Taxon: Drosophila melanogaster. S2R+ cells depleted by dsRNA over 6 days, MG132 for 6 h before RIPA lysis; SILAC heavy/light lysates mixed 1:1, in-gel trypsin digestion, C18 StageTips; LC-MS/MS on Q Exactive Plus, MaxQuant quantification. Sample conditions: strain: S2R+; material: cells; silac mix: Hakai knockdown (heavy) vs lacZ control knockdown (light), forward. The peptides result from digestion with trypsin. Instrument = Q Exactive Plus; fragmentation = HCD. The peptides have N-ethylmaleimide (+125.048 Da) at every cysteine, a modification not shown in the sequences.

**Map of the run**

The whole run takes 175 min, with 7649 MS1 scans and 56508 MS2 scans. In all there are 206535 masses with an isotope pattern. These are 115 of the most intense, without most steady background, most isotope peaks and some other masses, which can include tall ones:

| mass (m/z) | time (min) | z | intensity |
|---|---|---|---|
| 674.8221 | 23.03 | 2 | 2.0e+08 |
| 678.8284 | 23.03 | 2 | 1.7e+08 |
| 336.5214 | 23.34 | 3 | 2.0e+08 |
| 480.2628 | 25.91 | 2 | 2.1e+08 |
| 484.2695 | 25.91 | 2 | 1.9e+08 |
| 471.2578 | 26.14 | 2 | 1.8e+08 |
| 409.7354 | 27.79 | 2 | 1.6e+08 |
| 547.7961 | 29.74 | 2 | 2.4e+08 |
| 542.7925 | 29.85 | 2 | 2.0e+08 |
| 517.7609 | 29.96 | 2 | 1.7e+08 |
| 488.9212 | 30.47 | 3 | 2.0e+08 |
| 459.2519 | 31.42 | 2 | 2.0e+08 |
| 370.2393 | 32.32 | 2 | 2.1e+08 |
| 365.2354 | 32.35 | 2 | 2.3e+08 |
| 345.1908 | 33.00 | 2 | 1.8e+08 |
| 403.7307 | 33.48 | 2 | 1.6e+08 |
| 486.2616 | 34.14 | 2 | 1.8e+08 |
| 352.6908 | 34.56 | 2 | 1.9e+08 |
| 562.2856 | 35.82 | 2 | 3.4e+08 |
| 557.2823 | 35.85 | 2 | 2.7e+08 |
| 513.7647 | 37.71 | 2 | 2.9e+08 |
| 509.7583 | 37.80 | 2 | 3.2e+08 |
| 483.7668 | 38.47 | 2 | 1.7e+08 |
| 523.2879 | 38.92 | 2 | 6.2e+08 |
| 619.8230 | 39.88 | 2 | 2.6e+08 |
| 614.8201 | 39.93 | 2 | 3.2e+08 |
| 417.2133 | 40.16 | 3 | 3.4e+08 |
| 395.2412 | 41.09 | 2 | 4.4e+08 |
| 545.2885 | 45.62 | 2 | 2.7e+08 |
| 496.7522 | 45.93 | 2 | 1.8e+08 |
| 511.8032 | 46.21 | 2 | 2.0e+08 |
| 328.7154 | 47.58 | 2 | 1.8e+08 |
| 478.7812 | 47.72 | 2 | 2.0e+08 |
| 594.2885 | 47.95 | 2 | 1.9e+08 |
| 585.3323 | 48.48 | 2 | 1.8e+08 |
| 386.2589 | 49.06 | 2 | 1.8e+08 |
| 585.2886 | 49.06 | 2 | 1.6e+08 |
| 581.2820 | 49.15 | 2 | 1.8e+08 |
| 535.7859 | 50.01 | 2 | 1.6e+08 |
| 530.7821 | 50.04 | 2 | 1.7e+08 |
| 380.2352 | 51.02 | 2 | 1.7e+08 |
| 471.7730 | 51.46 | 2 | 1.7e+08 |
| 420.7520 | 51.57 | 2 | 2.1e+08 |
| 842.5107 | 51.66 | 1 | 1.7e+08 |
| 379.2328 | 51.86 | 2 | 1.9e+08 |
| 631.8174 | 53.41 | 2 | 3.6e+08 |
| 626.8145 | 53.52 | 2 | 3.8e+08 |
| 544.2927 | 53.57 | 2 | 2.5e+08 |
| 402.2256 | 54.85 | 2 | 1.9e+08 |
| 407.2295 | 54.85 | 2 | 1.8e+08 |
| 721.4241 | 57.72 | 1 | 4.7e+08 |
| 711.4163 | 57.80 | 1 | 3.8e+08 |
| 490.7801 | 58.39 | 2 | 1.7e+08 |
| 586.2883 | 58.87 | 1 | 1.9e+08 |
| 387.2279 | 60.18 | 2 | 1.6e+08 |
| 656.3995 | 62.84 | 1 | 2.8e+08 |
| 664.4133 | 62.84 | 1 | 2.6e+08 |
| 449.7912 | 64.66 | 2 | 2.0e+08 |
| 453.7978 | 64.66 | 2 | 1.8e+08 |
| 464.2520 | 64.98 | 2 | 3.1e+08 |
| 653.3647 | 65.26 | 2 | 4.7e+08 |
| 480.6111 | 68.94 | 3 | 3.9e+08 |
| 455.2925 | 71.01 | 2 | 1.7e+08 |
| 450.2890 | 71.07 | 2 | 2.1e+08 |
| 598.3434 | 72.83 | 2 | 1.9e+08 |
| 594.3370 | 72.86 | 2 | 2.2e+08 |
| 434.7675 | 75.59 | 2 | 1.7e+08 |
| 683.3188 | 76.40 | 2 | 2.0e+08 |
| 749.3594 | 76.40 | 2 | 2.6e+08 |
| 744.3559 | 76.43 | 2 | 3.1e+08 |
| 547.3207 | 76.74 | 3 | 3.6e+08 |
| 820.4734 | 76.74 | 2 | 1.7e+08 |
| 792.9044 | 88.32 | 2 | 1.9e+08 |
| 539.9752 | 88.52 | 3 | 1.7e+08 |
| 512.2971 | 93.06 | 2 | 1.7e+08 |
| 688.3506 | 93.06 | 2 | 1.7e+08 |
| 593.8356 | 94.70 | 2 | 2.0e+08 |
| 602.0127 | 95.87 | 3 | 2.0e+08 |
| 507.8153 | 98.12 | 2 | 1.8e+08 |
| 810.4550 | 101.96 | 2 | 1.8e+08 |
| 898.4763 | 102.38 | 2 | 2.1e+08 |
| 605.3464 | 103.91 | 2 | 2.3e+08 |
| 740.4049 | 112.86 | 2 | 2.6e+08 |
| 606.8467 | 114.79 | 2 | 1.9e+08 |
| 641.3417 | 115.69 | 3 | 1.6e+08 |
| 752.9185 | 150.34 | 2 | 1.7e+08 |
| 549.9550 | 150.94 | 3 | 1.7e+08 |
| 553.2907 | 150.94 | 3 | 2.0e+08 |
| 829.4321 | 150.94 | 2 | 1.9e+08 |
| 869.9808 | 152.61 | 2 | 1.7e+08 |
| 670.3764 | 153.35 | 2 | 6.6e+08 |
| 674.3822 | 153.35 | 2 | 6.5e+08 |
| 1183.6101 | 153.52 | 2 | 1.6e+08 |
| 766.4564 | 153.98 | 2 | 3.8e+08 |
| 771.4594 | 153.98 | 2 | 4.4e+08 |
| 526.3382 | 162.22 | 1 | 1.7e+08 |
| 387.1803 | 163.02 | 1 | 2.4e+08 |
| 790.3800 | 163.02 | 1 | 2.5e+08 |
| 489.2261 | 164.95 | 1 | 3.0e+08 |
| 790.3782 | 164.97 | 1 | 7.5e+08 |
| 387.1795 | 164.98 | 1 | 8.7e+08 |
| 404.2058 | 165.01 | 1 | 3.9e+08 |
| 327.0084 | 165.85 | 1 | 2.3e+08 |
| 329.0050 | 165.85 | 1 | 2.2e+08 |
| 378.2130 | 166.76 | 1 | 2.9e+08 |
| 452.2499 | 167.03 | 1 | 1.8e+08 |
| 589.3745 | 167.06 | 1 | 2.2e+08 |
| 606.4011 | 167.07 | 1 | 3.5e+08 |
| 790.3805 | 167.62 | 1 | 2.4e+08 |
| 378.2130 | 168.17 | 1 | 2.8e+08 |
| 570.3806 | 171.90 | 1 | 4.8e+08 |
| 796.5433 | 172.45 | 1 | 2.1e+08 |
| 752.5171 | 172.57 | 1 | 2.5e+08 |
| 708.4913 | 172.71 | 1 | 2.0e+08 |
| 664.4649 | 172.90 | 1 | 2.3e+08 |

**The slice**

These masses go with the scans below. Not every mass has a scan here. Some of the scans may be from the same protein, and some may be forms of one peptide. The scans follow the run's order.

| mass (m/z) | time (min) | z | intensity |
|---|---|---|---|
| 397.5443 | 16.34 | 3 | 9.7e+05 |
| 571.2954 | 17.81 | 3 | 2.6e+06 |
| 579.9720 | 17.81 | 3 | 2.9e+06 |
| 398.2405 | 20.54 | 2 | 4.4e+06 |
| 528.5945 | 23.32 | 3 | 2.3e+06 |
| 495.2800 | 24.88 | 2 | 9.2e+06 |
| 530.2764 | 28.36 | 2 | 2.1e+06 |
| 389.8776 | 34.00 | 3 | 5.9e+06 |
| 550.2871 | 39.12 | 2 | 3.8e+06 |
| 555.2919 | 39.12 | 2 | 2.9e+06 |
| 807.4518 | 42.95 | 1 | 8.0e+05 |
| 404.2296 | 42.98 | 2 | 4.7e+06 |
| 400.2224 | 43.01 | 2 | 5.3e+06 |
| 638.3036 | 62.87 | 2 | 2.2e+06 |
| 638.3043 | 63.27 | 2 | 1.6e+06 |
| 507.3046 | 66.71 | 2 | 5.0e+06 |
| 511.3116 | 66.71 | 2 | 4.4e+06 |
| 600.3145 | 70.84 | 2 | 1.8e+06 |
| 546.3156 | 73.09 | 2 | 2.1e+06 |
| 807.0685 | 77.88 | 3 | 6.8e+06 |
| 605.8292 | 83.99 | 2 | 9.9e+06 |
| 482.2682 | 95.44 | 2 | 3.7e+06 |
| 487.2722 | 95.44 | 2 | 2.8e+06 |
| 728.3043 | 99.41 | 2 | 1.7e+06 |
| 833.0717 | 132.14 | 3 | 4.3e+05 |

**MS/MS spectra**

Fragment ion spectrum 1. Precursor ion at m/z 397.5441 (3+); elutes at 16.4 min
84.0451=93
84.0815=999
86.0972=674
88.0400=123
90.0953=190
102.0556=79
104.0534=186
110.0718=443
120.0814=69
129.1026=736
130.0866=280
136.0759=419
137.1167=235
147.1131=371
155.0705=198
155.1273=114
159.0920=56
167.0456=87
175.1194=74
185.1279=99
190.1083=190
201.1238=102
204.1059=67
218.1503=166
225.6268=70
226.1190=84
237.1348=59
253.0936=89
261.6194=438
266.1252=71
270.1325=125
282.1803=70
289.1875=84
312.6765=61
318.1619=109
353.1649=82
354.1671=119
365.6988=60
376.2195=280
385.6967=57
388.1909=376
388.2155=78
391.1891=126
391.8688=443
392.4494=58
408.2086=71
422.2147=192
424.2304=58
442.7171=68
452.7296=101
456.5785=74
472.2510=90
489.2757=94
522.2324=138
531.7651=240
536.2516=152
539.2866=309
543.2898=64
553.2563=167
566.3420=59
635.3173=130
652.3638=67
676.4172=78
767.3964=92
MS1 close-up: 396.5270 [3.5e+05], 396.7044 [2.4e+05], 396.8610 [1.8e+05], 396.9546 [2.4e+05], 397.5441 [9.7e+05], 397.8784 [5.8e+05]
Candidates, best first:
* KGTHDLYSAAK, probability 99%
Peak annotations: 84.0815: Imm-K-NH3 | 129.1026: y1-H2O | 86.0972: Imm-L/I | 110.0718: Imm-H | 391.8688: precursor-NH3+++ | 261.6194: b5-NH3++ | 136.0759: Imm-Y | 147.1131: y1 | 539.2866: y5 | 376.2195: y4 | 130.0866: y1-NH3 | 531.7651: y10++ | 218.1503: y2 | 522.2324: b5-NH3 | 635.3173: b6-NH3 | 270.1325: b5++ | 88.0400: Imm-D | 318.1619: b6-NH3++ | 201.1238: y2-NH3 | 452.7296: y8++ | 767.3964: y7 | 253.0936: internal HD | 289.1875: y3 | 408.2086: b7++ | 442.7171: b8-H2O++ | 652.3638: y6 | 204.1059: b4-NH3++ | 424.2304: b4

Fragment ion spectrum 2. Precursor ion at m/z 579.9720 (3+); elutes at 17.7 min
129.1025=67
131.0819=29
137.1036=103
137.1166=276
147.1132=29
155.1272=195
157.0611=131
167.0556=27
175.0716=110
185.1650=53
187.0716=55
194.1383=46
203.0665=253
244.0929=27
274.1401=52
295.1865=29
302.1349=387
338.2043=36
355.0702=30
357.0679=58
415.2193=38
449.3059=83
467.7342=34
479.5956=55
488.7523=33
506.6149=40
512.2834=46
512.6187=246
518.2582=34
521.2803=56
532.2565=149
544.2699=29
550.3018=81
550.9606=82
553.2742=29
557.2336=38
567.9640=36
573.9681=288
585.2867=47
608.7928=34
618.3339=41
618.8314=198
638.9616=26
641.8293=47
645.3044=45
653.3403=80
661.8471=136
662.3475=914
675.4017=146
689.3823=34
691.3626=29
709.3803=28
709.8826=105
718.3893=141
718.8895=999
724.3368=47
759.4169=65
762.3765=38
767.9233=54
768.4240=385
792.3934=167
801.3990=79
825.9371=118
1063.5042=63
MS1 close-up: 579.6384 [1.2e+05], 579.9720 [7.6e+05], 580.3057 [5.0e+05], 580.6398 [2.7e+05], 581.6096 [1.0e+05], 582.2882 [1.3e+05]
Candidates, best first:
* SDVLSHR[Label:13C(6)15N(4)]EEPETGK[Label:13C(6)15N(2)]K[Label:13C(6)15N(2)], probability 99%
Peak annotations: 718.8895: y12++ | 662.3475: y11++ | 302.1349: b3 | 768.4240: y13++ | 573.9681: precursor-H2O+++ | 137.1166: y1-H2O | 203.0665: b2 | 512.6187: y13+++ | 618.8314: y10++ | 155.1272: y1 | 792.3934: b14++ | 532.2565: b9++ | 675.4017: y6 | 825.9371: y14++ | 175.0716: a2 | 709.8826: y12-H2O++ | 449.3059: y4 | 550.9606: y14+++ | 550.3018: y9++ | 653.3403: y11-H2O++ | 759.4169: y13-H2O++ | 1063.5042: b9 | 521.2803: internal PETGK[Label:13C(6)15N(2)] | 479.5956: y12+++ | 274.1401: a3 | 724.3368: b13++ | 194.1383: internal GK[Label:13C(6)15N(2)] | 645.3044: b11++ | 415.2193: b4 | 338.2043: y6++ | 467.7342: b8++ | 295.1865: internal TGK[Label:13C(6)15N(2)]

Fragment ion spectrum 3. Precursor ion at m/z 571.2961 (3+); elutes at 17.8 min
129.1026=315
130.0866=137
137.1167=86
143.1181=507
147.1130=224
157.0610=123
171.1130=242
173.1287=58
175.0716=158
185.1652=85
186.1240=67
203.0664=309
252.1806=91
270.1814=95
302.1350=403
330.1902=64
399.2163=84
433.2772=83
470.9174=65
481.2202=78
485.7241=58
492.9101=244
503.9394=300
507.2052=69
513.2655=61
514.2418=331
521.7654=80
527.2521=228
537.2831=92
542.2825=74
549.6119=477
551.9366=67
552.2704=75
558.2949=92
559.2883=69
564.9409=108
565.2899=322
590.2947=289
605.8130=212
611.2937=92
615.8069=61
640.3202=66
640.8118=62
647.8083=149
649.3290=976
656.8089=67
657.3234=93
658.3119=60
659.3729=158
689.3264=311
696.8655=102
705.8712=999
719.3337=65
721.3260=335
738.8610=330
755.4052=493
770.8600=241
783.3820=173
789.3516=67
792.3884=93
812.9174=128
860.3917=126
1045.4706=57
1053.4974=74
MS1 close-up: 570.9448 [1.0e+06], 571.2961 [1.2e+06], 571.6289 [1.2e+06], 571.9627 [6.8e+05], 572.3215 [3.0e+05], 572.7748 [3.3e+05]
Against scan 2, the neutral mass is about 26.03 Da lighter. Shared peaks include that scan's b2 and b3. Moved by the same mass, divided by the ion's charge: scan 2's y9++ to 537.2831, y10++ to 605.8130, y11++ to 649.3290, y12++ to 705.8712, y12+++ to 470.9174.
Candidates, best first:
* SDVLSHREEPETGKK, probability 99%
Peak annotations: 705.8712: y12++ | 649.3290: y11++ | 755.4052: y13++ | 302.1350: b3 | 565.2899: precursor-H2O+++ | 129.1026: y1-H2O | 203.0664: b2 | 503.9394: y13+++ | 527.2521: b9++ | 147.1130: y1 | 605.8130: y10++ | 783.3820: b14++ | 175.0716: a2 | 659.3729: y6 | 130.0866: y1-NH3 | 812.9174: y14++ | 696.8655: y12-H2O++ | 537.2831: y9++ | 433.2772: y4 | 542.2825: y14+++ | 1053.4974: b9 | 186.1240: internal GK | 640.3202: y11-H2O++ | 470.9174: y12+++ | 719.3337: b13++ | 330.1902: y6++ | 640.8118: y11-NH3++ | 513.2655: internal PETGK

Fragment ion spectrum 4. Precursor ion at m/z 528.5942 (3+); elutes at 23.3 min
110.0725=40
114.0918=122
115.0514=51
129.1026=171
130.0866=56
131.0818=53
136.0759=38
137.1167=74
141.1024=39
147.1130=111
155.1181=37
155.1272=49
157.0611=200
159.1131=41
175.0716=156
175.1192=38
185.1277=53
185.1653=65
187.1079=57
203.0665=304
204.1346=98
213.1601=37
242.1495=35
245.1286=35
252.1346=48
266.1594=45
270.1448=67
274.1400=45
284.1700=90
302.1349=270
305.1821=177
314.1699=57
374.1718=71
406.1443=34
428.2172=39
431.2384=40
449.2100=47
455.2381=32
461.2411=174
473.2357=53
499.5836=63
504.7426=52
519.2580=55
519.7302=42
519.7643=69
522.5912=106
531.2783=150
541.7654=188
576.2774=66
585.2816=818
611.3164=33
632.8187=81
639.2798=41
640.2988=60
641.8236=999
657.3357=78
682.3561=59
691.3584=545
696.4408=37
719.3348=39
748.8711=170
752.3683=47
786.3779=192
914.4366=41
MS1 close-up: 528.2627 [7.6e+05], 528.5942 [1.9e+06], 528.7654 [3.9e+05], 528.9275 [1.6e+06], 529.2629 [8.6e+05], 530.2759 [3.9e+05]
Against scan 3, the neutral mass is about 128.11 Da lighter. Recurring here: scan 3's b2, b3, b13++ and y1. Shifted by that mass, divided by the ion's charge: scan 3's y6 to 531.2783 (y5 here), y9++ to 473.2357 (y8++ here), y10++ to 541.7654 (y9++ here), y11++ to 585.2816 (y10++ here), y12++ to 641.8236 (y11++ here).
Candidates, best first:
* SDVLSHREEPETGK, probability 99%
Peak annotations: 641.8236: y11++ | 585.2816: y10++ | 691.3584: y12++ | 203.0665: b2 | 302.1349: b3 | 541.7654: y9++ | 305.1821: y3 | 461.2411: y12+++ | 129.1026: y1-H2O | 748.8711: y13++ | 175.0716: a2 | 531.2783: y5 | 147.1130: y1 | 522.5912: precursor-H2O+++ | 204.1346: y2 | 632.8187: y11-H2O++ | 576.2774: y10-H2O++ | 185.1653: internal VL-CO | 499.5836: y13+++ | 640.2988: b11++ | 682.3561: y12-H2O++ | 187.1079: y2-NH3 | 130.0866: y1-NH3 | 473.2357: y8++ | 274.1400: a3 | 110.0725: Imm-H | 719.3348: b13++ | 428.2172: y11+++ | 213.1601: internal VL

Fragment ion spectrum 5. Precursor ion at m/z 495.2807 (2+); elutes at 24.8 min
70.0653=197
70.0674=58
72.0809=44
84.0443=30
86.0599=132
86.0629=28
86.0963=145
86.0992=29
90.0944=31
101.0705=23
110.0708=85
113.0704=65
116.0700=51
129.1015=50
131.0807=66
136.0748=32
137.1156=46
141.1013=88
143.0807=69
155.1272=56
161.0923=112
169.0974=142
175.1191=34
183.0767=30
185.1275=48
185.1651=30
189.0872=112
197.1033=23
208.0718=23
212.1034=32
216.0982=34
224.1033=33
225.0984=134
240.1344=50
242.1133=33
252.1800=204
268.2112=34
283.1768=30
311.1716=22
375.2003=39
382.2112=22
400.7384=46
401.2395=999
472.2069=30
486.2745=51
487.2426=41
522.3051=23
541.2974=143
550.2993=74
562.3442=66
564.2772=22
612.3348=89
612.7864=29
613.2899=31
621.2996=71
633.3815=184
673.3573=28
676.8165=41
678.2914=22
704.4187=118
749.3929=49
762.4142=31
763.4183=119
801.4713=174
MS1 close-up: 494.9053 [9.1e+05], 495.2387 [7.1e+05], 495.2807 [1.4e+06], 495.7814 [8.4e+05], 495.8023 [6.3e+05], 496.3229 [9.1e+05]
Candidates, best first:
* STPAAGGPVPK[Label:13C(6)15N(2)], probability 99%
Peak annotations: 401.2395: y9++ | 252.1800: y2 | 70.0653: Imm-P | 633.3815: y7 | 801.4713: y9 | 169.0974: internal PA | 704.4187: y8 | 161.0923: a2 | 189.0872: b2 | 141.1013: internal PA-CO | 621.2996: b8-H2O | 143.0807: internal AA | 562.3442: y6 | 155.1272: y1 | 486.2745: precursor-H2O++ | 240.1344: internal PAA | 137.1156: y1-H2O | 72.0809: Imm-V | 212.1034: internal GGP | 311.1716: internal GGPV

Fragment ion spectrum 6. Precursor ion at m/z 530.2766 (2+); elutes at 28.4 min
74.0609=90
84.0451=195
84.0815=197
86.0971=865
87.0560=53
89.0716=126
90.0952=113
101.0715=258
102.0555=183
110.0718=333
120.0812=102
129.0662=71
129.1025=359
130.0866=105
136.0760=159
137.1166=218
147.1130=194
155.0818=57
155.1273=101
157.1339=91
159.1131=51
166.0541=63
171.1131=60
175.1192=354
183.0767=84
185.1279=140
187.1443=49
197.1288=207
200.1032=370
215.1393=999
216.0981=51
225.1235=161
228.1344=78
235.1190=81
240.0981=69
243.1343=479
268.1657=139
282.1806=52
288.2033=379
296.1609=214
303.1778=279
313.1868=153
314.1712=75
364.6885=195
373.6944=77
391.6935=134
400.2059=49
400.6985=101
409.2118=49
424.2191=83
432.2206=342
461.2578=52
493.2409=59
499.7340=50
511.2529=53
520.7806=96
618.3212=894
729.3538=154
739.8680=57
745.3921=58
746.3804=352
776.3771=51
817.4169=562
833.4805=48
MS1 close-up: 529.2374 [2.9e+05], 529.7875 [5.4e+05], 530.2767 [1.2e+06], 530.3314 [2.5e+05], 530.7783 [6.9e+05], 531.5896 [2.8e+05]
Candidates, best first:
* ELAQSVEQR, probability 99%
Peak annotations: 215.1393: a2 | 618.3212: y5 | 86.0971: Imm-L/I | 817.4169: y7 | 243.1343: b2 | 200.1032: internal AQ | 175.1192: y1 | 746.3804: y6 | 432.2206: y3 | 303.1778: y2 | 101.0715: Imm-Q | 296.1609: b3-H2O | 84.0451: Imm-E-H2O | 364.6885: y6-H2O++ | 102.0555: a1 | 225.1235: b2-H2O | 729.3538: y6-NH3 | 313.1868: internal LAQ | 185.1279: internal LA | 400.6985: y7-NH3++ | 157.1339: internal LA-CO | 424.2191: b4-H2O | 373.6944: y6++ | 314.1712: b3 | 511.2529: b5-H2O | 216.0981: internal QS | 400.2059: y7-H2O++ | 409.2118: y7++

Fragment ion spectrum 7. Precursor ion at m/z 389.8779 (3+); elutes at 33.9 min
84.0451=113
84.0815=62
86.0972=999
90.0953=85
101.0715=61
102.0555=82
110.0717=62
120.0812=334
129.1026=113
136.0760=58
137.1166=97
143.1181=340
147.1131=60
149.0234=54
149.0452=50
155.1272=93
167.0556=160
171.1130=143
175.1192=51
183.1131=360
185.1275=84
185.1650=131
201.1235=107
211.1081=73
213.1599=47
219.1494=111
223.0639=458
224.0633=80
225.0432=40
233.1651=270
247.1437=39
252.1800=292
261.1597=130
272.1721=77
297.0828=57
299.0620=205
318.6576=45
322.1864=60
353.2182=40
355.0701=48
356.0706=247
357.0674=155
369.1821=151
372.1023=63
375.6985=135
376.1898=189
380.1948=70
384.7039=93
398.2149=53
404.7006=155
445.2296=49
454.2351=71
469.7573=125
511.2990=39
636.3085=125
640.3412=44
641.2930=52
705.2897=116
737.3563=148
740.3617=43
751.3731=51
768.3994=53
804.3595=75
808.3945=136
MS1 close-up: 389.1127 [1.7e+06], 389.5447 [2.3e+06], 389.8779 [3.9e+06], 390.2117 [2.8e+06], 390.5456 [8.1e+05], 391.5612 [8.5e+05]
Candidates, best first:
* LFVATGQEHR[Label:13C(6)15N(4)], probability 99%
Peak annotations: 86.0972: Imm-L/I | 120.0812: Imm-F | 233.1651: a2 | 404.7006: y7++ | 369.1821: y6++ | 737.3563: y6 | 808.3945: y7 | 261.1597: b2 | 636.3085: y5 | 84.0451: Imm-E-H2O | 185.1275: y1 | 102.0555: Imm-E | 454.2351: y8++ | 110.0717: Imm-H | 101.0715: Imm-Q | 322.1864: y2 | 445.2296: y8-H2O++ | 318.6576: y5++

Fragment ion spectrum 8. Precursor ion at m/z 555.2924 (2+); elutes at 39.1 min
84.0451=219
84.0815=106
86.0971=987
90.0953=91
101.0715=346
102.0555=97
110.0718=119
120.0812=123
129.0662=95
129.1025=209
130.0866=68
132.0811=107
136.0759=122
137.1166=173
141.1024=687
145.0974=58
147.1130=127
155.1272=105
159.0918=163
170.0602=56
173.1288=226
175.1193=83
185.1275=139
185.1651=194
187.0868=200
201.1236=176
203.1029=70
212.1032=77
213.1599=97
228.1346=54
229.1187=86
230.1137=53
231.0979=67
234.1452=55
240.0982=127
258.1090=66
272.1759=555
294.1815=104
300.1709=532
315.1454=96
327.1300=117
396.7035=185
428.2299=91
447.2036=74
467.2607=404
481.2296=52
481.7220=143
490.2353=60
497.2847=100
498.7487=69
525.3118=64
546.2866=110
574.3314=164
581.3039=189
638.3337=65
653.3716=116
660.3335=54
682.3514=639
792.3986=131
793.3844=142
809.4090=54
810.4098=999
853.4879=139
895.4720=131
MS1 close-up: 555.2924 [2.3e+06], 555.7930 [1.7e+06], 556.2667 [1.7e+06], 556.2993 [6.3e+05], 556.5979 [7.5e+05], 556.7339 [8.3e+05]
Candidates, best first:
* LWQTNPNAR[Label:13C(6)15N(4)], probability 99%
Peak annotations: 810.4098: y7 | 86.0971: Imm-L/I | 682.3514: y6 | 272.1759: a2 | 300.1709: b2 | 467.2607: y4 | 101.0715: Imm-Q | 84.0451: Imm-Q-NH3 | 581.3039: y5 | 396.7035: y7-H2O++ | 159.0918: Imm-W | 793.3844: y7-NH3 | 185.1275: y1 | 792.3986: y7-H2O | 546.2866: precursor-H2O++ | 315.1454: internal WQ | 428.2299: b3 | 212.1032: internal NP | 498.7487: y8++ | 490.2353: y8-NH3++ | 230.1137: internal QT

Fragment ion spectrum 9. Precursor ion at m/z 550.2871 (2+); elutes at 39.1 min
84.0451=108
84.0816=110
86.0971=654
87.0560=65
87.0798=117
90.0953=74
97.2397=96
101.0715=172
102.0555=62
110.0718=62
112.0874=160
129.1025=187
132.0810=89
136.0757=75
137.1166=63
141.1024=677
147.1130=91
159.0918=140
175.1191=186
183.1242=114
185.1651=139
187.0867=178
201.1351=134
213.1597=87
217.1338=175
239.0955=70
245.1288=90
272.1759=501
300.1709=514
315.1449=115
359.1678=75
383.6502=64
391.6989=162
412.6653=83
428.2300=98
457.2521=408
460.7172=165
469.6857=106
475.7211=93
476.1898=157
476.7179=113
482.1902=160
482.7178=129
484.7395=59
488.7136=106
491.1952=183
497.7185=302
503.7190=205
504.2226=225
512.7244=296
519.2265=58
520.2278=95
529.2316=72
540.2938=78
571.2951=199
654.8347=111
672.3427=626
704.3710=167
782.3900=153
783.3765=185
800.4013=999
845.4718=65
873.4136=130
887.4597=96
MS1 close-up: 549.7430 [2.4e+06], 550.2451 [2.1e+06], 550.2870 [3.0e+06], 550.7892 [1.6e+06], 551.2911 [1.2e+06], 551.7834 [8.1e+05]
Relative to scan 8, this peptide measures about 10.01 Da lighter. Recurring here: that scan's b2 and b3. Shifted by that mass: scan 8's y1 to 175.1191, y4 to 457.2521, y5 to 571.2951, y6 to 672.3427, y7 to 800.4013.
Candidates, best first:
* LWQTNPNAR, probability 99%
Peak annotations: 800.4013: y7 | 86.0971: Imm-L/I | 672.3427: y6 | 300.1709: b2 | 272.1759: a2 | 457.2521: y4 | 571.2951: y5 | 175.1191: y1 | 783.3765: y7-NH3 | 101.0715: Imm-Q | 391.6989: y7-H2O++ | 112.0874: Imm-R-NH3 | 782.3900: y7-H2O | 159.0918: Imm-W | 315.1449: internal WQ | 84.0451: Imm-Q-NH3 | 428.2300: b3 | 87.0560: Imm-N | 484.7395: y8-H2O++

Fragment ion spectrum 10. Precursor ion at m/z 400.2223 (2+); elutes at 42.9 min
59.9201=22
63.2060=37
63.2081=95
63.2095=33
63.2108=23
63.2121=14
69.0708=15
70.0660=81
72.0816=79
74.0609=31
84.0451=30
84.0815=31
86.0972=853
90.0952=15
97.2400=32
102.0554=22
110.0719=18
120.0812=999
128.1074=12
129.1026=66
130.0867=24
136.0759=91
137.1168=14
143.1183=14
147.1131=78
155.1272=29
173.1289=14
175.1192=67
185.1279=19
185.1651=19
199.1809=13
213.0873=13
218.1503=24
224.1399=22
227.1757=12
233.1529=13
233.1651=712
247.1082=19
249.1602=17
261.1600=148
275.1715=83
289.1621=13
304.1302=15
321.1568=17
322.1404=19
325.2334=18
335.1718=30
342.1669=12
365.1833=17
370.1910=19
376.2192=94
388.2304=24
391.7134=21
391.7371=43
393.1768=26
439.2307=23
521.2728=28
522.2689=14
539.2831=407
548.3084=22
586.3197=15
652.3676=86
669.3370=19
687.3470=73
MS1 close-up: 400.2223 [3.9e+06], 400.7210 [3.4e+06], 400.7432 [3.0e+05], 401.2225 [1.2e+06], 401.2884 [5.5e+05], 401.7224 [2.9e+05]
Candidates, best first:
* FLYTGAK, probability 99%
Peak annotations: 120.0812: Imm-F | 86.0972: Imm-L/I | 233.1651: a2 | 539.2831: y5 | 261.1600: b2 | 376.2192: y4 | 136.0759: Imm-Y | 652.3676: y6 | 275.1715: y3 | 147.1131: y1 | 129.1026: y1-H2O | 84.0815: Imm-K-NH3 | 74.0609: Imm-T | 521.2728: y5-H2O | 393.1768: internal YTGA | 218.1503: y2 | 130.0867: y1-NH3 | 322.1404: internal YTG | 304.1302: internal YTG-H2O

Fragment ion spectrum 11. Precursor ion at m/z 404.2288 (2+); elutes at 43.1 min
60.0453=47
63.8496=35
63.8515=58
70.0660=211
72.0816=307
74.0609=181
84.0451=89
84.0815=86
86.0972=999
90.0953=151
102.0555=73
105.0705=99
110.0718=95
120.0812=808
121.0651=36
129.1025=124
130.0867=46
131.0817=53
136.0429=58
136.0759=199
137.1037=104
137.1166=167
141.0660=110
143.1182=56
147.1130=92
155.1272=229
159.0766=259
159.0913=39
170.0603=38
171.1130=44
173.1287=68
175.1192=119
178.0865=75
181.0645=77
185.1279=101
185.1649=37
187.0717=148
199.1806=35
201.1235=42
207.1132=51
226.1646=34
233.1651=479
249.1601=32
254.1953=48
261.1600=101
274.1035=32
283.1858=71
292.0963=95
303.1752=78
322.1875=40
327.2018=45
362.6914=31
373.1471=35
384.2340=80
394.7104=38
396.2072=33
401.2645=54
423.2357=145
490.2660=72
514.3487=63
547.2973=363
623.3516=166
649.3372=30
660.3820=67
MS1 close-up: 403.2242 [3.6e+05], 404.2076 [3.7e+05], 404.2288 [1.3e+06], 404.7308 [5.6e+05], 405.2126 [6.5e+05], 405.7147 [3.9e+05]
Against scan 10, the neutral mass is about 8.01 Da heavier. Shared peaks include scan 10's b2. Shifted by that mass: that scan's y1 to 155.1272, y2 to 226.1646, y3 to 283.1858, y4 to 384.2340, y5 to 547.2973.
Candidates, best first:
* FLYTGAK[Label:13C(6)15N(2)], probability 95%
Peak annotations: 86.0972: Imm-L/I | 120.0812: Imm-F | 233.1651: a2 | 547.2973: y5 | 159.0766: internal TG | 155.1272: y1 | 136.0759: Imm-Y | 74.0609: Imm-T | 137.1166: y1-H2O | 141.0660: internal TG-H2O | 261.1600: b2 | 384.2340: y4 | 283.1858: y3 | 660.3820: y6 | 131.0817: internal TG-CO | 226.1646: y2

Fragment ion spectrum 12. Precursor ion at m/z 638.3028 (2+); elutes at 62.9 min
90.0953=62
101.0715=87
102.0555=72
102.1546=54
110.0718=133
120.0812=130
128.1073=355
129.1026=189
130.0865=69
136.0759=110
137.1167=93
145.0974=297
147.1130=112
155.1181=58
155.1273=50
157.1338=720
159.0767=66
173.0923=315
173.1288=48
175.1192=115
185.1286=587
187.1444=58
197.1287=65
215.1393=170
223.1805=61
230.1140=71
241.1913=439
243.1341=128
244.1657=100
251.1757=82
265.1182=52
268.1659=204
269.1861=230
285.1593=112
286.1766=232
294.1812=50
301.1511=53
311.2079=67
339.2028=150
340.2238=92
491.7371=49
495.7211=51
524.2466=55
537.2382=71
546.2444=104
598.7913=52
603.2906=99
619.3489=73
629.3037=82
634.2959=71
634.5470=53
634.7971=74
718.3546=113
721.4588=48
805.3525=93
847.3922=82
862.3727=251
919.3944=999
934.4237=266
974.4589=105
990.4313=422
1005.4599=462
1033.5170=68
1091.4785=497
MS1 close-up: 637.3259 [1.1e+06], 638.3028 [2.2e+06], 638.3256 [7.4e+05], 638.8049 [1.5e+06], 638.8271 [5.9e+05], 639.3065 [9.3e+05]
Candidates, best first:
* AITAGGSDCSLR, probability 99%
Peak annotations: 919.3944: y8 | 157.1338: a2 | 185.1286: b2 | 1091.4785: y10 | 990.4313: y9 | 173.0923: internal TA | 145.0974: internal TA-CO | 862.3727: y7 | 286.1766: b3 | 268.1659: b3-H2O | 215.1393: internal IT | 339.2028: b4-H2O | 175.1192: y1 | 546.2444: y10++ | 603.2906: y4 | 805.3525: y6 | 629.3037: precursor-H2O++ | 537.2382: y10-H2O++ | 230.1140: internal TAG | 197.1287: internal IT-H2O | 187.1444: internal IT-CO | 495.7211: y9++

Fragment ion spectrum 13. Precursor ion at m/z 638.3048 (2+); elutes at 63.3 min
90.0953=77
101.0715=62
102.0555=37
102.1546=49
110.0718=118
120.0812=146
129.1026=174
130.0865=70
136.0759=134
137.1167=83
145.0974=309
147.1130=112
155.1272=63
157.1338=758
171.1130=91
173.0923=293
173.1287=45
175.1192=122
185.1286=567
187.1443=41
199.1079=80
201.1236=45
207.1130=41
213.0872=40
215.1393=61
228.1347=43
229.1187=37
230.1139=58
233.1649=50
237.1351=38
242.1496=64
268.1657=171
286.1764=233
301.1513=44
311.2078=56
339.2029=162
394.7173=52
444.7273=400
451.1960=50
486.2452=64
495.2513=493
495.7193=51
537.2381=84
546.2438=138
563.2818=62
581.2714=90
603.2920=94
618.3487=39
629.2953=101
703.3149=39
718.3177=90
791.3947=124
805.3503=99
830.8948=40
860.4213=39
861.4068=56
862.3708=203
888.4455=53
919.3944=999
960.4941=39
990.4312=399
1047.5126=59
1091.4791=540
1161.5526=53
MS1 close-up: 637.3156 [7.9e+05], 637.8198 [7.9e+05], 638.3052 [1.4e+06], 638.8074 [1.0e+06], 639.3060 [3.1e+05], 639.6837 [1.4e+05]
The same precursor as scan 12 and at about the same time. Recurring here: that scan's y4, y6, y7, y8, y9, y9++, y10 and y10++.
Candidates, best first:
* AITAGGSDCSLR, probability 99%
Peak annotations: 919.3944: y8 | 157.1338: a2 | 185.1286: b2 | 1091.4791: y10 | 990.4312: y9 | 145.0974: internal TA-CO | 173.0923: internal TA | 286.1764: b3 | 862.3708: y7 | 268.1657: b3-H2O | 339.2029: b4-H2O | 546.2438: y10++ | 175.1192: y1 | 629.2953: precursor-H2O++ | 805.3503: y6 | 603.2920: y4 | 718.3177: y5 | 537.2381: y10-H2O++ | 215.1393: internal IT | 230.1139: internal TAG | 495.7193: y9++ | 451.1960: y8-H2O++ | 201.1236: internal SL | 173.1287: internal SL-CO | 187.1443: internal IT-CO

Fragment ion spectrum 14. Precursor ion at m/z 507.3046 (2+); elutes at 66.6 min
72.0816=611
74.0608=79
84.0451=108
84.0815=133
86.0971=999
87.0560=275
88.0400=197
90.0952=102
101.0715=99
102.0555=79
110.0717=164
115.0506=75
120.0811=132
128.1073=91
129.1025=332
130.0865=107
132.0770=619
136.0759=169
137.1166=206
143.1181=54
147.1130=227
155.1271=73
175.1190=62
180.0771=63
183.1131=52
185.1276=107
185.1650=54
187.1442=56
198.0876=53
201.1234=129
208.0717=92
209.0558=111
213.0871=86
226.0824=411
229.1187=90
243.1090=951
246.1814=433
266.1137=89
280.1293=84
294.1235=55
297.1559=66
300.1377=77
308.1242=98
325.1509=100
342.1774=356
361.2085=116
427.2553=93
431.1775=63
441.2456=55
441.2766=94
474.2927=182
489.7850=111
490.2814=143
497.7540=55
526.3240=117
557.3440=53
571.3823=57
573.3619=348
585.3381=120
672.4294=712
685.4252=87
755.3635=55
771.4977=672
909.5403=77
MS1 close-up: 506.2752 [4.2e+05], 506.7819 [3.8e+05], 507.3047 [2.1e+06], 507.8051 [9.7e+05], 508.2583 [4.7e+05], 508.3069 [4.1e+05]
Candidates, best first:
* NQVVVLDVK, probability 99%
Peak annotations: 86.0971: Imm-L/I | 243.1090: b2 | 672.4294: y6 | 771.4977: y7 | 72.0816: Imm-V | 246.1814: y2 | 226.0824: b2-NH3 | 342.1774: b3 | 573.3619: y5 | 129.1025: y1-H2O | 87.0560: a1 | 147.1130: y1 | 88.0400: Imm-D | 474.2927: y4 | 84.0815: Imm-K-NH3 | 201.1234: internal LD-CO | 361.2085: y3 | 84.0451: Imm-Q-NH3 | 130.0865: y1-NH3 | 325.1509: b3-NH3 | 101.0715: Imm-Q | 441.2766: y8-H2O++ | 427.2553: internal VVLD | 229.1187: internal LD | 441.2456: b4

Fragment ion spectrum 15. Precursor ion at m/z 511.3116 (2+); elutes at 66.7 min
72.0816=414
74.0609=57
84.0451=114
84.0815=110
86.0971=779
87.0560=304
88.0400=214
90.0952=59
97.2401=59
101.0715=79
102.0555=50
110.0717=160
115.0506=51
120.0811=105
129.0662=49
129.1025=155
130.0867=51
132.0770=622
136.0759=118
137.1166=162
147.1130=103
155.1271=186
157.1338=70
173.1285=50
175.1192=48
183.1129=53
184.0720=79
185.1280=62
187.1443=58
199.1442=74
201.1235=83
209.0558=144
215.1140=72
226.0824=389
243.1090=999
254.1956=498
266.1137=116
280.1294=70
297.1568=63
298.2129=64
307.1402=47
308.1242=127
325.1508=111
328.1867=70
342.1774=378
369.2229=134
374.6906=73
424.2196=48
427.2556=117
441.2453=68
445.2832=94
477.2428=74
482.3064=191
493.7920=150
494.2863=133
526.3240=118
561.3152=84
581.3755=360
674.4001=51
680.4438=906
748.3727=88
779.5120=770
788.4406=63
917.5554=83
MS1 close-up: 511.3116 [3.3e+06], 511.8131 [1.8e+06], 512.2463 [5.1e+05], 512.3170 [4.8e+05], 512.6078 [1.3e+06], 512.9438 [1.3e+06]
Compared with scan 14, the neutral mass is about 8.01 Da heavier. Shared peaks include scan 14's b2, b3 and b4. Shifted by that mass: scan 14's y1 to 155.1271, y2 to 254.1956, y3 to 369.2229, y4 to 482.3064, y5 to 581.3755.
Candidates, best first:
* NQVVVLDVK[Label:13C(6)15N(2)], probability 99%
Peak annotations: 243.1090: b2 | 680.4438: y6 | 86.0971: Imm-L/I | 779.5120: y7 | 254.1956: y2 | 72.0816: Imm-V | 226.0824: b2-NH3 | 342.1774: b3 | 581.3755: y5 | 87.0560: a1 | 88.0400: Imm-D | 482.3064: y4 | 155.1271: y1 | 137.1166: y1-H2O | 369.2229: y3 | 427.2556: internal VVLD | 84.0451: Imm-Q-NH3 | 325.1508: b3-NH3 | 445.2832: y8-H2O++ | 101.0715: Imm-Q | 199.1442: internal VV | 215.1140: a2 | 328.1867: internal VLD | 441.2453: b4 | 298.2129: internal VVV | 424.2196: b4-NH3

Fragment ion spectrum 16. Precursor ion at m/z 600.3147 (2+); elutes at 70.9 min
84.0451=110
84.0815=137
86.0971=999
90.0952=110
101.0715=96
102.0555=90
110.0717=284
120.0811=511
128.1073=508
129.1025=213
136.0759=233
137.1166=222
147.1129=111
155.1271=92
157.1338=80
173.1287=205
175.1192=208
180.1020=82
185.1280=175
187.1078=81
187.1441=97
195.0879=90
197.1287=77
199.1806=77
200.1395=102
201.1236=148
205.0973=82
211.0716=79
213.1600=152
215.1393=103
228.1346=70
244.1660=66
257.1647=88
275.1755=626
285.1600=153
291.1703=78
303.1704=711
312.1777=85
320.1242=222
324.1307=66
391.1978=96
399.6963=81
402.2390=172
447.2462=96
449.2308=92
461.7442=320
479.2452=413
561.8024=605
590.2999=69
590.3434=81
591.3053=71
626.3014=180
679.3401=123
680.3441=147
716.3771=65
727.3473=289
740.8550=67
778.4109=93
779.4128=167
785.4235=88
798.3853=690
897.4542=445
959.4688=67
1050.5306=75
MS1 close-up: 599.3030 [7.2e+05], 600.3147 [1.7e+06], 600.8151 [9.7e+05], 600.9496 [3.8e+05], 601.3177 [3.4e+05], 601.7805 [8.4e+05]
Candidates, best first:
* [Acetyl]-LFVATGQEHR, probability 45%
* something unlisted, probability 55%
Peak annotations: 86.0971: Imm-L/I | 303.1704: b2 | 798.3853: y7 | 275.1755: a2 | 120.0811: Imm-F | 128.1073: a1 | 897.4542: y8 | 727.3473: y6 | 110.0717: Imm-H | 175.1192: y1 | 626.3014: y5 | 402.2390: b3 | 285.1600: b2-H2O | 84.0451: Imm-E-H2O | 101.0715: Imm-Q | 449.2308: y8++ | 102.0555: Imm-E | 312.1777: y2 | 399.6963: y7++ | 591.3053: precursor-H2O++

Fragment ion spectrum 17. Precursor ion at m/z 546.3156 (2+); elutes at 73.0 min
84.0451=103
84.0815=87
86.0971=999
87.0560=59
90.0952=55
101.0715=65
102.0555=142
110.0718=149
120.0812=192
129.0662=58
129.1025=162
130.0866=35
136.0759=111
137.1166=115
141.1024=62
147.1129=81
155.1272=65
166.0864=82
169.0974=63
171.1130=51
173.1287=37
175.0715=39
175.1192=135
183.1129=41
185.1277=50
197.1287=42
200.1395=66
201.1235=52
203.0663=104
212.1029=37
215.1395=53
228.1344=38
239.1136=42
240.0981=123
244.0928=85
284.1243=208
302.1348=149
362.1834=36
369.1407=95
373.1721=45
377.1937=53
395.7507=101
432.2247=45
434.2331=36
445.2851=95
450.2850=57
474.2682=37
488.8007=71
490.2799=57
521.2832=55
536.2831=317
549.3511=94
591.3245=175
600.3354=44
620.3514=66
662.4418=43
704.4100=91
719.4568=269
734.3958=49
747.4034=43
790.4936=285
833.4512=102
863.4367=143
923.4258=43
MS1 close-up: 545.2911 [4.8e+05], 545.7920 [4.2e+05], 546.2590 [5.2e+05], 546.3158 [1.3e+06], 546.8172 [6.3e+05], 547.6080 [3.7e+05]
Candidates, best first:
* DSVAGLVFRK, probability 99%
Peak annotations: 86.0971: Imm-L/I | 790.4936: y7 | 719.4568: y6 | 284.1243: b3-H2O | 120.0812: Imm-F | 129.1025: y1-H2O | 302.1348: b3 | 203.0663: b2 | 395.7507: y7++ | 445.2851: y8++ | 549.3511: y4 | 84.0815: Imm-K-NH3 | 147.1129: y1 | 488.8007: y9++ | 101.0715: internal AG-CO | 129.0662: internal AG | 450.2850: y3 | 171.1130: internal VA | 373.1721: b4 | 662.4418: y5 | 175.0715: a2 | 228.1344: internal VAG | 130.0866: y1-NH3

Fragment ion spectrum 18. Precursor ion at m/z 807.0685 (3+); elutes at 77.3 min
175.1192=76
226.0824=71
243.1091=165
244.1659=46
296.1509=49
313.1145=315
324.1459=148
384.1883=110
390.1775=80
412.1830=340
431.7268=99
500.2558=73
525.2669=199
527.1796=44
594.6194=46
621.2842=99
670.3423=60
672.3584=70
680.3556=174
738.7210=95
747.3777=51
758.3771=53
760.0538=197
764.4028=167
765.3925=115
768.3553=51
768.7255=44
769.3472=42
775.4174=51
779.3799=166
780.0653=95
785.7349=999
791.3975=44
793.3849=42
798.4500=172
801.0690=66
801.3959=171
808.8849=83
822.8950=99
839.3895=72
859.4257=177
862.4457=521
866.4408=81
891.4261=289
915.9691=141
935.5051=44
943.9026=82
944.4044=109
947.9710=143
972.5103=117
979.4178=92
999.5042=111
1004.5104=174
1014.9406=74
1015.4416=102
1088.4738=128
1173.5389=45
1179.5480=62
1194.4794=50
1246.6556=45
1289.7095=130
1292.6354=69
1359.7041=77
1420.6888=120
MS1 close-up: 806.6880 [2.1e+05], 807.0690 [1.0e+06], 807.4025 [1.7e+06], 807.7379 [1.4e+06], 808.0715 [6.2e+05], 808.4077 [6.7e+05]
Candidates, best first: unidentified

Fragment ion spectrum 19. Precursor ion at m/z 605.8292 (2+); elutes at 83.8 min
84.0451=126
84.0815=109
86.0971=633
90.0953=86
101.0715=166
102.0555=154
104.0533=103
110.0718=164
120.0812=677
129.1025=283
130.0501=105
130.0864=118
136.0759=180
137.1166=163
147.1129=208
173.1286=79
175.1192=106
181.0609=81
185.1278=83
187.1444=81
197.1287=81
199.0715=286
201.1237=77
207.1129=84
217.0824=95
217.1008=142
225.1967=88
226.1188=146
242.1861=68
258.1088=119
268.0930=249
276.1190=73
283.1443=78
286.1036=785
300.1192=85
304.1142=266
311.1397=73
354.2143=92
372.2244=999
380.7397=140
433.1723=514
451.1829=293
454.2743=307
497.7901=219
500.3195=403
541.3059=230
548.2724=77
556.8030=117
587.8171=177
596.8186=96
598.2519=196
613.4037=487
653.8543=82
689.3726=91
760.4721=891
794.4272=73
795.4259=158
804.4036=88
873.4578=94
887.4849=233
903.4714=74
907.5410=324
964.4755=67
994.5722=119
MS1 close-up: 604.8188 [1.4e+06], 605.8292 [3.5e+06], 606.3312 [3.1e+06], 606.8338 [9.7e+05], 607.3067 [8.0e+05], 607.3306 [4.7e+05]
Candidates, best first:
* [Acetyl]-SSSFFLKPGAK, probability 99%
Peak annotations: 372.2244: y4 | 760.4721: y7 | 286.1036: b3-H2O | 120.0812: Imm-F | 86.0971: Imm-L/I | 433.1723: b4-H2O | 613.4037: y6 | 500.3195: y5 | 907.5410: y8 | 454.2743: y8++ | 451.1829: b4 | 199.0715: b2-H2O | 129.1025: y1-H2O | 304.1142: b3 | 541.3059: y10++ | 497.7901: y9++ | 147.1129: y1 | 598.2519: b5 | 102.0555: a1 | 226.1188: internal PGA | 380.7397: y7++ | 994.5722: y9 | 130.0864: y1-NH3 | 84.0815: Imm-K-NH3 | 130.0501: b1 | 596.8186: precursor-H2O++ | 217.0824: b2 | 354.2143: y4-H2O | 201.1237: y2-NH3 | 276.1190: a3 | 242.1861: internal LK

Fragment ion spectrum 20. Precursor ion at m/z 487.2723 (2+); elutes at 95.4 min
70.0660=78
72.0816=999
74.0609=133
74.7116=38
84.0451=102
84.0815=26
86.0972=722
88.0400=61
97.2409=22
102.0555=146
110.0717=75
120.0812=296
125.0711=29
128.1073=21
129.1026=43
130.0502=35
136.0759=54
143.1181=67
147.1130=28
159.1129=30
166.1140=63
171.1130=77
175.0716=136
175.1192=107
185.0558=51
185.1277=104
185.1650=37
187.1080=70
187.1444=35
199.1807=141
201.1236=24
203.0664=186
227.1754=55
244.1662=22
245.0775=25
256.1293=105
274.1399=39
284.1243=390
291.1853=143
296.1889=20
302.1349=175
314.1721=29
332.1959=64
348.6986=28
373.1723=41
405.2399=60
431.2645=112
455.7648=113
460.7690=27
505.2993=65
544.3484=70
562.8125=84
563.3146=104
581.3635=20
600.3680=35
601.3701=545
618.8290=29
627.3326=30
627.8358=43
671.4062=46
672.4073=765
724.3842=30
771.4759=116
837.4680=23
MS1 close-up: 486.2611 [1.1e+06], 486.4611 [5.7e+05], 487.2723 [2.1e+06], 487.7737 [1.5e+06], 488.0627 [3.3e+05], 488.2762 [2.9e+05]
Compared with scan 17, this peptide measures about 118.09 Da lighter. The peaks in common include that scan's b2, b3 and b4. Shifted by that mass: that scan's y3 to 332.1959 (y2 here), y4 to 431.2645 (y3 here), y5 to 544.3484 (y4 here), y6 to 601.3701 (y5 here), y7 to 672.4073 (y6 here).
Candidates, best first:
* DSVAGLVFR[Label:13C(6)15N(4)], probability 99%
Peak annotations: 72.0816: Imm-V | 672.4073: y6 | 86.0972: Imm-L/I | 601.3701: y5 | 284.1243: b3-H2O | 120.0812: Imm-F | 203.0664: b2 | 302.1349: b3 | 175.0716: a2 | 771.4759: y7 | 431.2645: y3 | 185.1277: y1 | 171.1130: internal VA | 187.1080: internal SV | 544.3484: y4 | 143.1181: internal VA-CO | 332.1959: y2 | 88.0400: a1 | 185.0558: b2-H2O | 373.1723: b4 | 274.1399: a3 | 159.1129: internal SV-CO

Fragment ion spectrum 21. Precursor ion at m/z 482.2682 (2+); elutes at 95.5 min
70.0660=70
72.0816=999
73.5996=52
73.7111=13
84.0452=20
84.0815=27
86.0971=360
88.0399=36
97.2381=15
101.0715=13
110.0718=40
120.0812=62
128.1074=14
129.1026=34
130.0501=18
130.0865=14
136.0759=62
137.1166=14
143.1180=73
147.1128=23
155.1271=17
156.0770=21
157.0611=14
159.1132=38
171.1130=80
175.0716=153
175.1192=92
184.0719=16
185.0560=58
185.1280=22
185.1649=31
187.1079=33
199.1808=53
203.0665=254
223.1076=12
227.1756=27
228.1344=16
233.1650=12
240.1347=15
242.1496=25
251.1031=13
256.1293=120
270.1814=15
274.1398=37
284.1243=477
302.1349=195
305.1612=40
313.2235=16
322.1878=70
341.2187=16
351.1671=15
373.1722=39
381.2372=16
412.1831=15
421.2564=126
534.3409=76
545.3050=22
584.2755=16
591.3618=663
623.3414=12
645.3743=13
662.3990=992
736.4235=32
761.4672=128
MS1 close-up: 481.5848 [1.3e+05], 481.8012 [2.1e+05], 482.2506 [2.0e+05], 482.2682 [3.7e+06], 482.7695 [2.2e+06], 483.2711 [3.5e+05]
Relative to scan 20, this peptide measures about 10.01 Da lighter. Shared peaks include scan 20's b2, b3 and b4. Moved by the same mass: that scan's y1 to 175.1192, y2 to 322.1878, y3 to 421.2564, y4 to 534.3409, y5 to 591.3618.
Candidates, best first:
* DSVAGLVFR, probability 99%
Peak annotations: 72.0816: Imm-V | 662.3990: y6 | 591.3618: y5 | 284.1243: b3-H2O | 86.0971: Imm-L/I | 203.0665: b2 | 302.1349: b3 | 175.0716: a2 | 761.4672: y7 | 421.2564: y3 | 175.1192: y1 | 171.1130: internal VA | 534.3409: y4 | 143.1180: internal VA-CO | 322.1878: y2 | 120.0812: Imm-F | 185.0560: b2-H2O | 305.1612: y2-NH3 | 373.1722: b4 | 159.1132: internal SV-CO | 274.1398: a3 | 88.0399: a1 | 187.1079: internal SV | 242.1496: internal AGL | 341.2187: internal VAGL | 228.1344: internal VAG | 381.2372: y7++ | 412.1831: b5-H2O | 270.1814: internal GLV | 645.3743: y6-NH3

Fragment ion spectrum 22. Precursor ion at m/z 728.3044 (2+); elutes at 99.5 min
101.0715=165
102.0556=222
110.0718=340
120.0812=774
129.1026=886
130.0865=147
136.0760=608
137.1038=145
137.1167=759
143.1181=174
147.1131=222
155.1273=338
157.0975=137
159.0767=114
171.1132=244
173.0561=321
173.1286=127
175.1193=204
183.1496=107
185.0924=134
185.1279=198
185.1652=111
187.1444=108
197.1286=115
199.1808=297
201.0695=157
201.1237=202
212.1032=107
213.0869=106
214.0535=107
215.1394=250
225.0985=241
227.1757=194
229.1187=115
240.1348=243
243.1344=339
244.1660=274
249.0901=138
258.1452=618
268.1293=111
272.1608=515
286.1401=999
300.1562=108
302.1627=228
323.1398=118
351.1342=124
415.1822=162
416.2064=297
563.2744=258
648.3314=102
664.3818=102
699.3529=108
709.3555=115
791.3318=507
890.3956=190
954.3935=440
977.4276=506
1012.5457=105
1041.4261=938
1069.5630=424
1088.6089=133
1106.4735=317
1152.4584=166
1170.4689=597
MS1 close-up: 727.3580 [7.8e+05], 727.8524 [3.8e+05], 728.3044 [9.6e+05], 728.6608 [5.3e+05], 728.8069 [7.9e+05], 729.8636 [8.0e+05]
Candidates, best first: not identified

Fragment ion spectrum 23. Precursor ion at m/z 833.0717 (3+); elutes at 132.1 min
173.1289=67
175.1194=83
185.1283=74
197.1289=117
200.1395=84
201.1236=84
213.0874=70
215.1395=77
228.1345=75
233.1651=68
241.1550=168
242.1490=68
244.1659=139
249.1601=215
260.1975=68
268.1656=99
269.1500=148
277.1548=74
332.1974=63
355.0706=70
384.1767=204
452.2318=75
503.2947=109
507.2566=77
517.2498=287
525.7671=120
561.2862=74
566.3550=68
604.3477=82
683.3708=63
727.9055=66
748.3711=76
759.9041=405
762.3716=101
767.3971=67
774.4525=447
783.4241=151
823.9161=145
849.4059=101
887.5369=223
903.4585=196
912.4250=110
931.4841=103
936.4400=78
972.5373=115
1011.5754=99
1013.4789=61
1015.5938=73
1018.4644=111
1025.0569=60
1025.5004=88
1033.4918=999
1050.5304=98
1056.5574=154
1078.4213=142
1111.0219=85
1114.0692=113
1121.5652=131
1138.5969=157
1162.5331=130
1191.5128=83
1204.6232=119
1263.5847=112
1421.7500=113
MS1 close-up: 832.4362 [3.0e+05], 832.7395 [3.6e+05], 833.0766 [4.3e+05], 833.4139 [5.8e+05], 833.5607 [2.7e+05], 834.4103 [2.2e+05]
Candidates, best first:
* YINDEHFVSGGM[Oxidation]DGAIGLWSALK isolated at M+1, probability 90%
Peak annotations: 774.4525: y7 | 887.5369: y8 | 249.1601: a2 | 1018.4644: b8 | 201.1236: y4-NH3++ | 604.3477: y5 | 277.1548: b2 | 1015.5938: y10 | 260.1975: y2

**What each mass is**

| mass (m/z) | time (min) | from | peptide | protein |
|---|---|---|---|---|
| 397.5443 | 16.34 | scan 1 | KGTHDLYSAAK | U3-55K |
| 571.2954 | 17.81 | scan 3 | SDVLSHREEPETGKK | U3-55K |
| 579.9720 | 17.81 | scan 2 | SDVLSHR[Label:13C(6)15N(4)]EEPETGK[Label:13C(6)15N(2)]K[Label:13C(6)15N(2)] | U3-55K |
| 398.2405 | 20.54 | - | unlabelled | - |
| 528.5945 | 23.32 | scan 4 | SDVLSHREEPETGK | U3-55K |
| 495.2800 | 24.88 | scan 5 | STPAAGGPVPK[Label:13C(6)15N(2)] | U3-55K |
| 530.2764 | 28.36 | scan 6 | ELAQSVEQR | U3-55K |
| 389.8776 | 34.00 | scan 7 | LFVATGQEHR[Label:13C(6)15N(4)] | U3-55K |
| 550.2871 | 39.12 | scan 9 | LWQTNPNAR | U3-55K |
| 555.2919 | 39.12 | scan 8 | LWQTNPNAR[Label:13C(6)15N(4)] | U3-55K |
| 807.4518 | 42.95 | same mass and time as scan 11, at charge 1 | FLYTGAK[Label:13C(6)15N(2)] | U3-55K |
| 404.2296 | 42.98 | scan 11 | FLYTGAK[Label:13C(6)15N(2)] | U3-55K |
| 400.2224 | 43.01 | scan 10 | FLYTGAK | U3-55K |
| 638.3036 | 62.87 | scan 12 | AITAGGSDCSLR | U3-55K |
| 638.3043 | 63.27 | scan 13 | AITAGGSDCSLR | U3-55K |
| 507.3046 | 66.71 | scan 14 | NQVVVLDVK | U3-55K |
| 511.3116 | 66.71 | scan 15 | NQVVVLDVK[Label:13C(6)15N(2)] | U3-55K |
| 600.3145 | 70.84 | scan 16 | [Acetyl]-LFVATGQEHR (only a guess) | U3-55K, if the peptide is right |
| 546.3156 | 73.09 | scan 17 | DSVAGLVFRK | U3-55K |
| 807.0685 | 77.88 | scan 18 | unlabelled | - |
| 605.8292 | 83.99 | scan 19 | [Acetyl]-SSSFFLKPGAK | U3-55K |
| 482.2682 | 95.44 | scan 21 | DSVAGLVFR | U3-55K |
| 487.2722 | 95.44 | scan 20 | DSVAGLVFR[Label:13C(6)15N(4)] | U3-55K |
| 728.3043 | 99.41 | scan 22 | unlabelled | - |
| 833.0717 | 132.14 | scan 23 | YINDEHFVSGGM[Oxidation]DGAIGLWSALK isolated at M+1 | U3-55K |

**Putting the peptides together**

- Scans 1, 2, 3, 4, 5, 6, 7, 8, 9, 10, 11, 12, 13, 14, 15, 17, 19, 20, 21 and 23: 14 peptides of LD17611p (U3-55K, Q8MSW9). These scans cover residues 2-12, 38-48, 117-125, 174-180, 198-212, 257-276, 312-323, 347-369, 414-422, 448-457 and 469-477 of its 484 residues. Scan 16 may belong here too.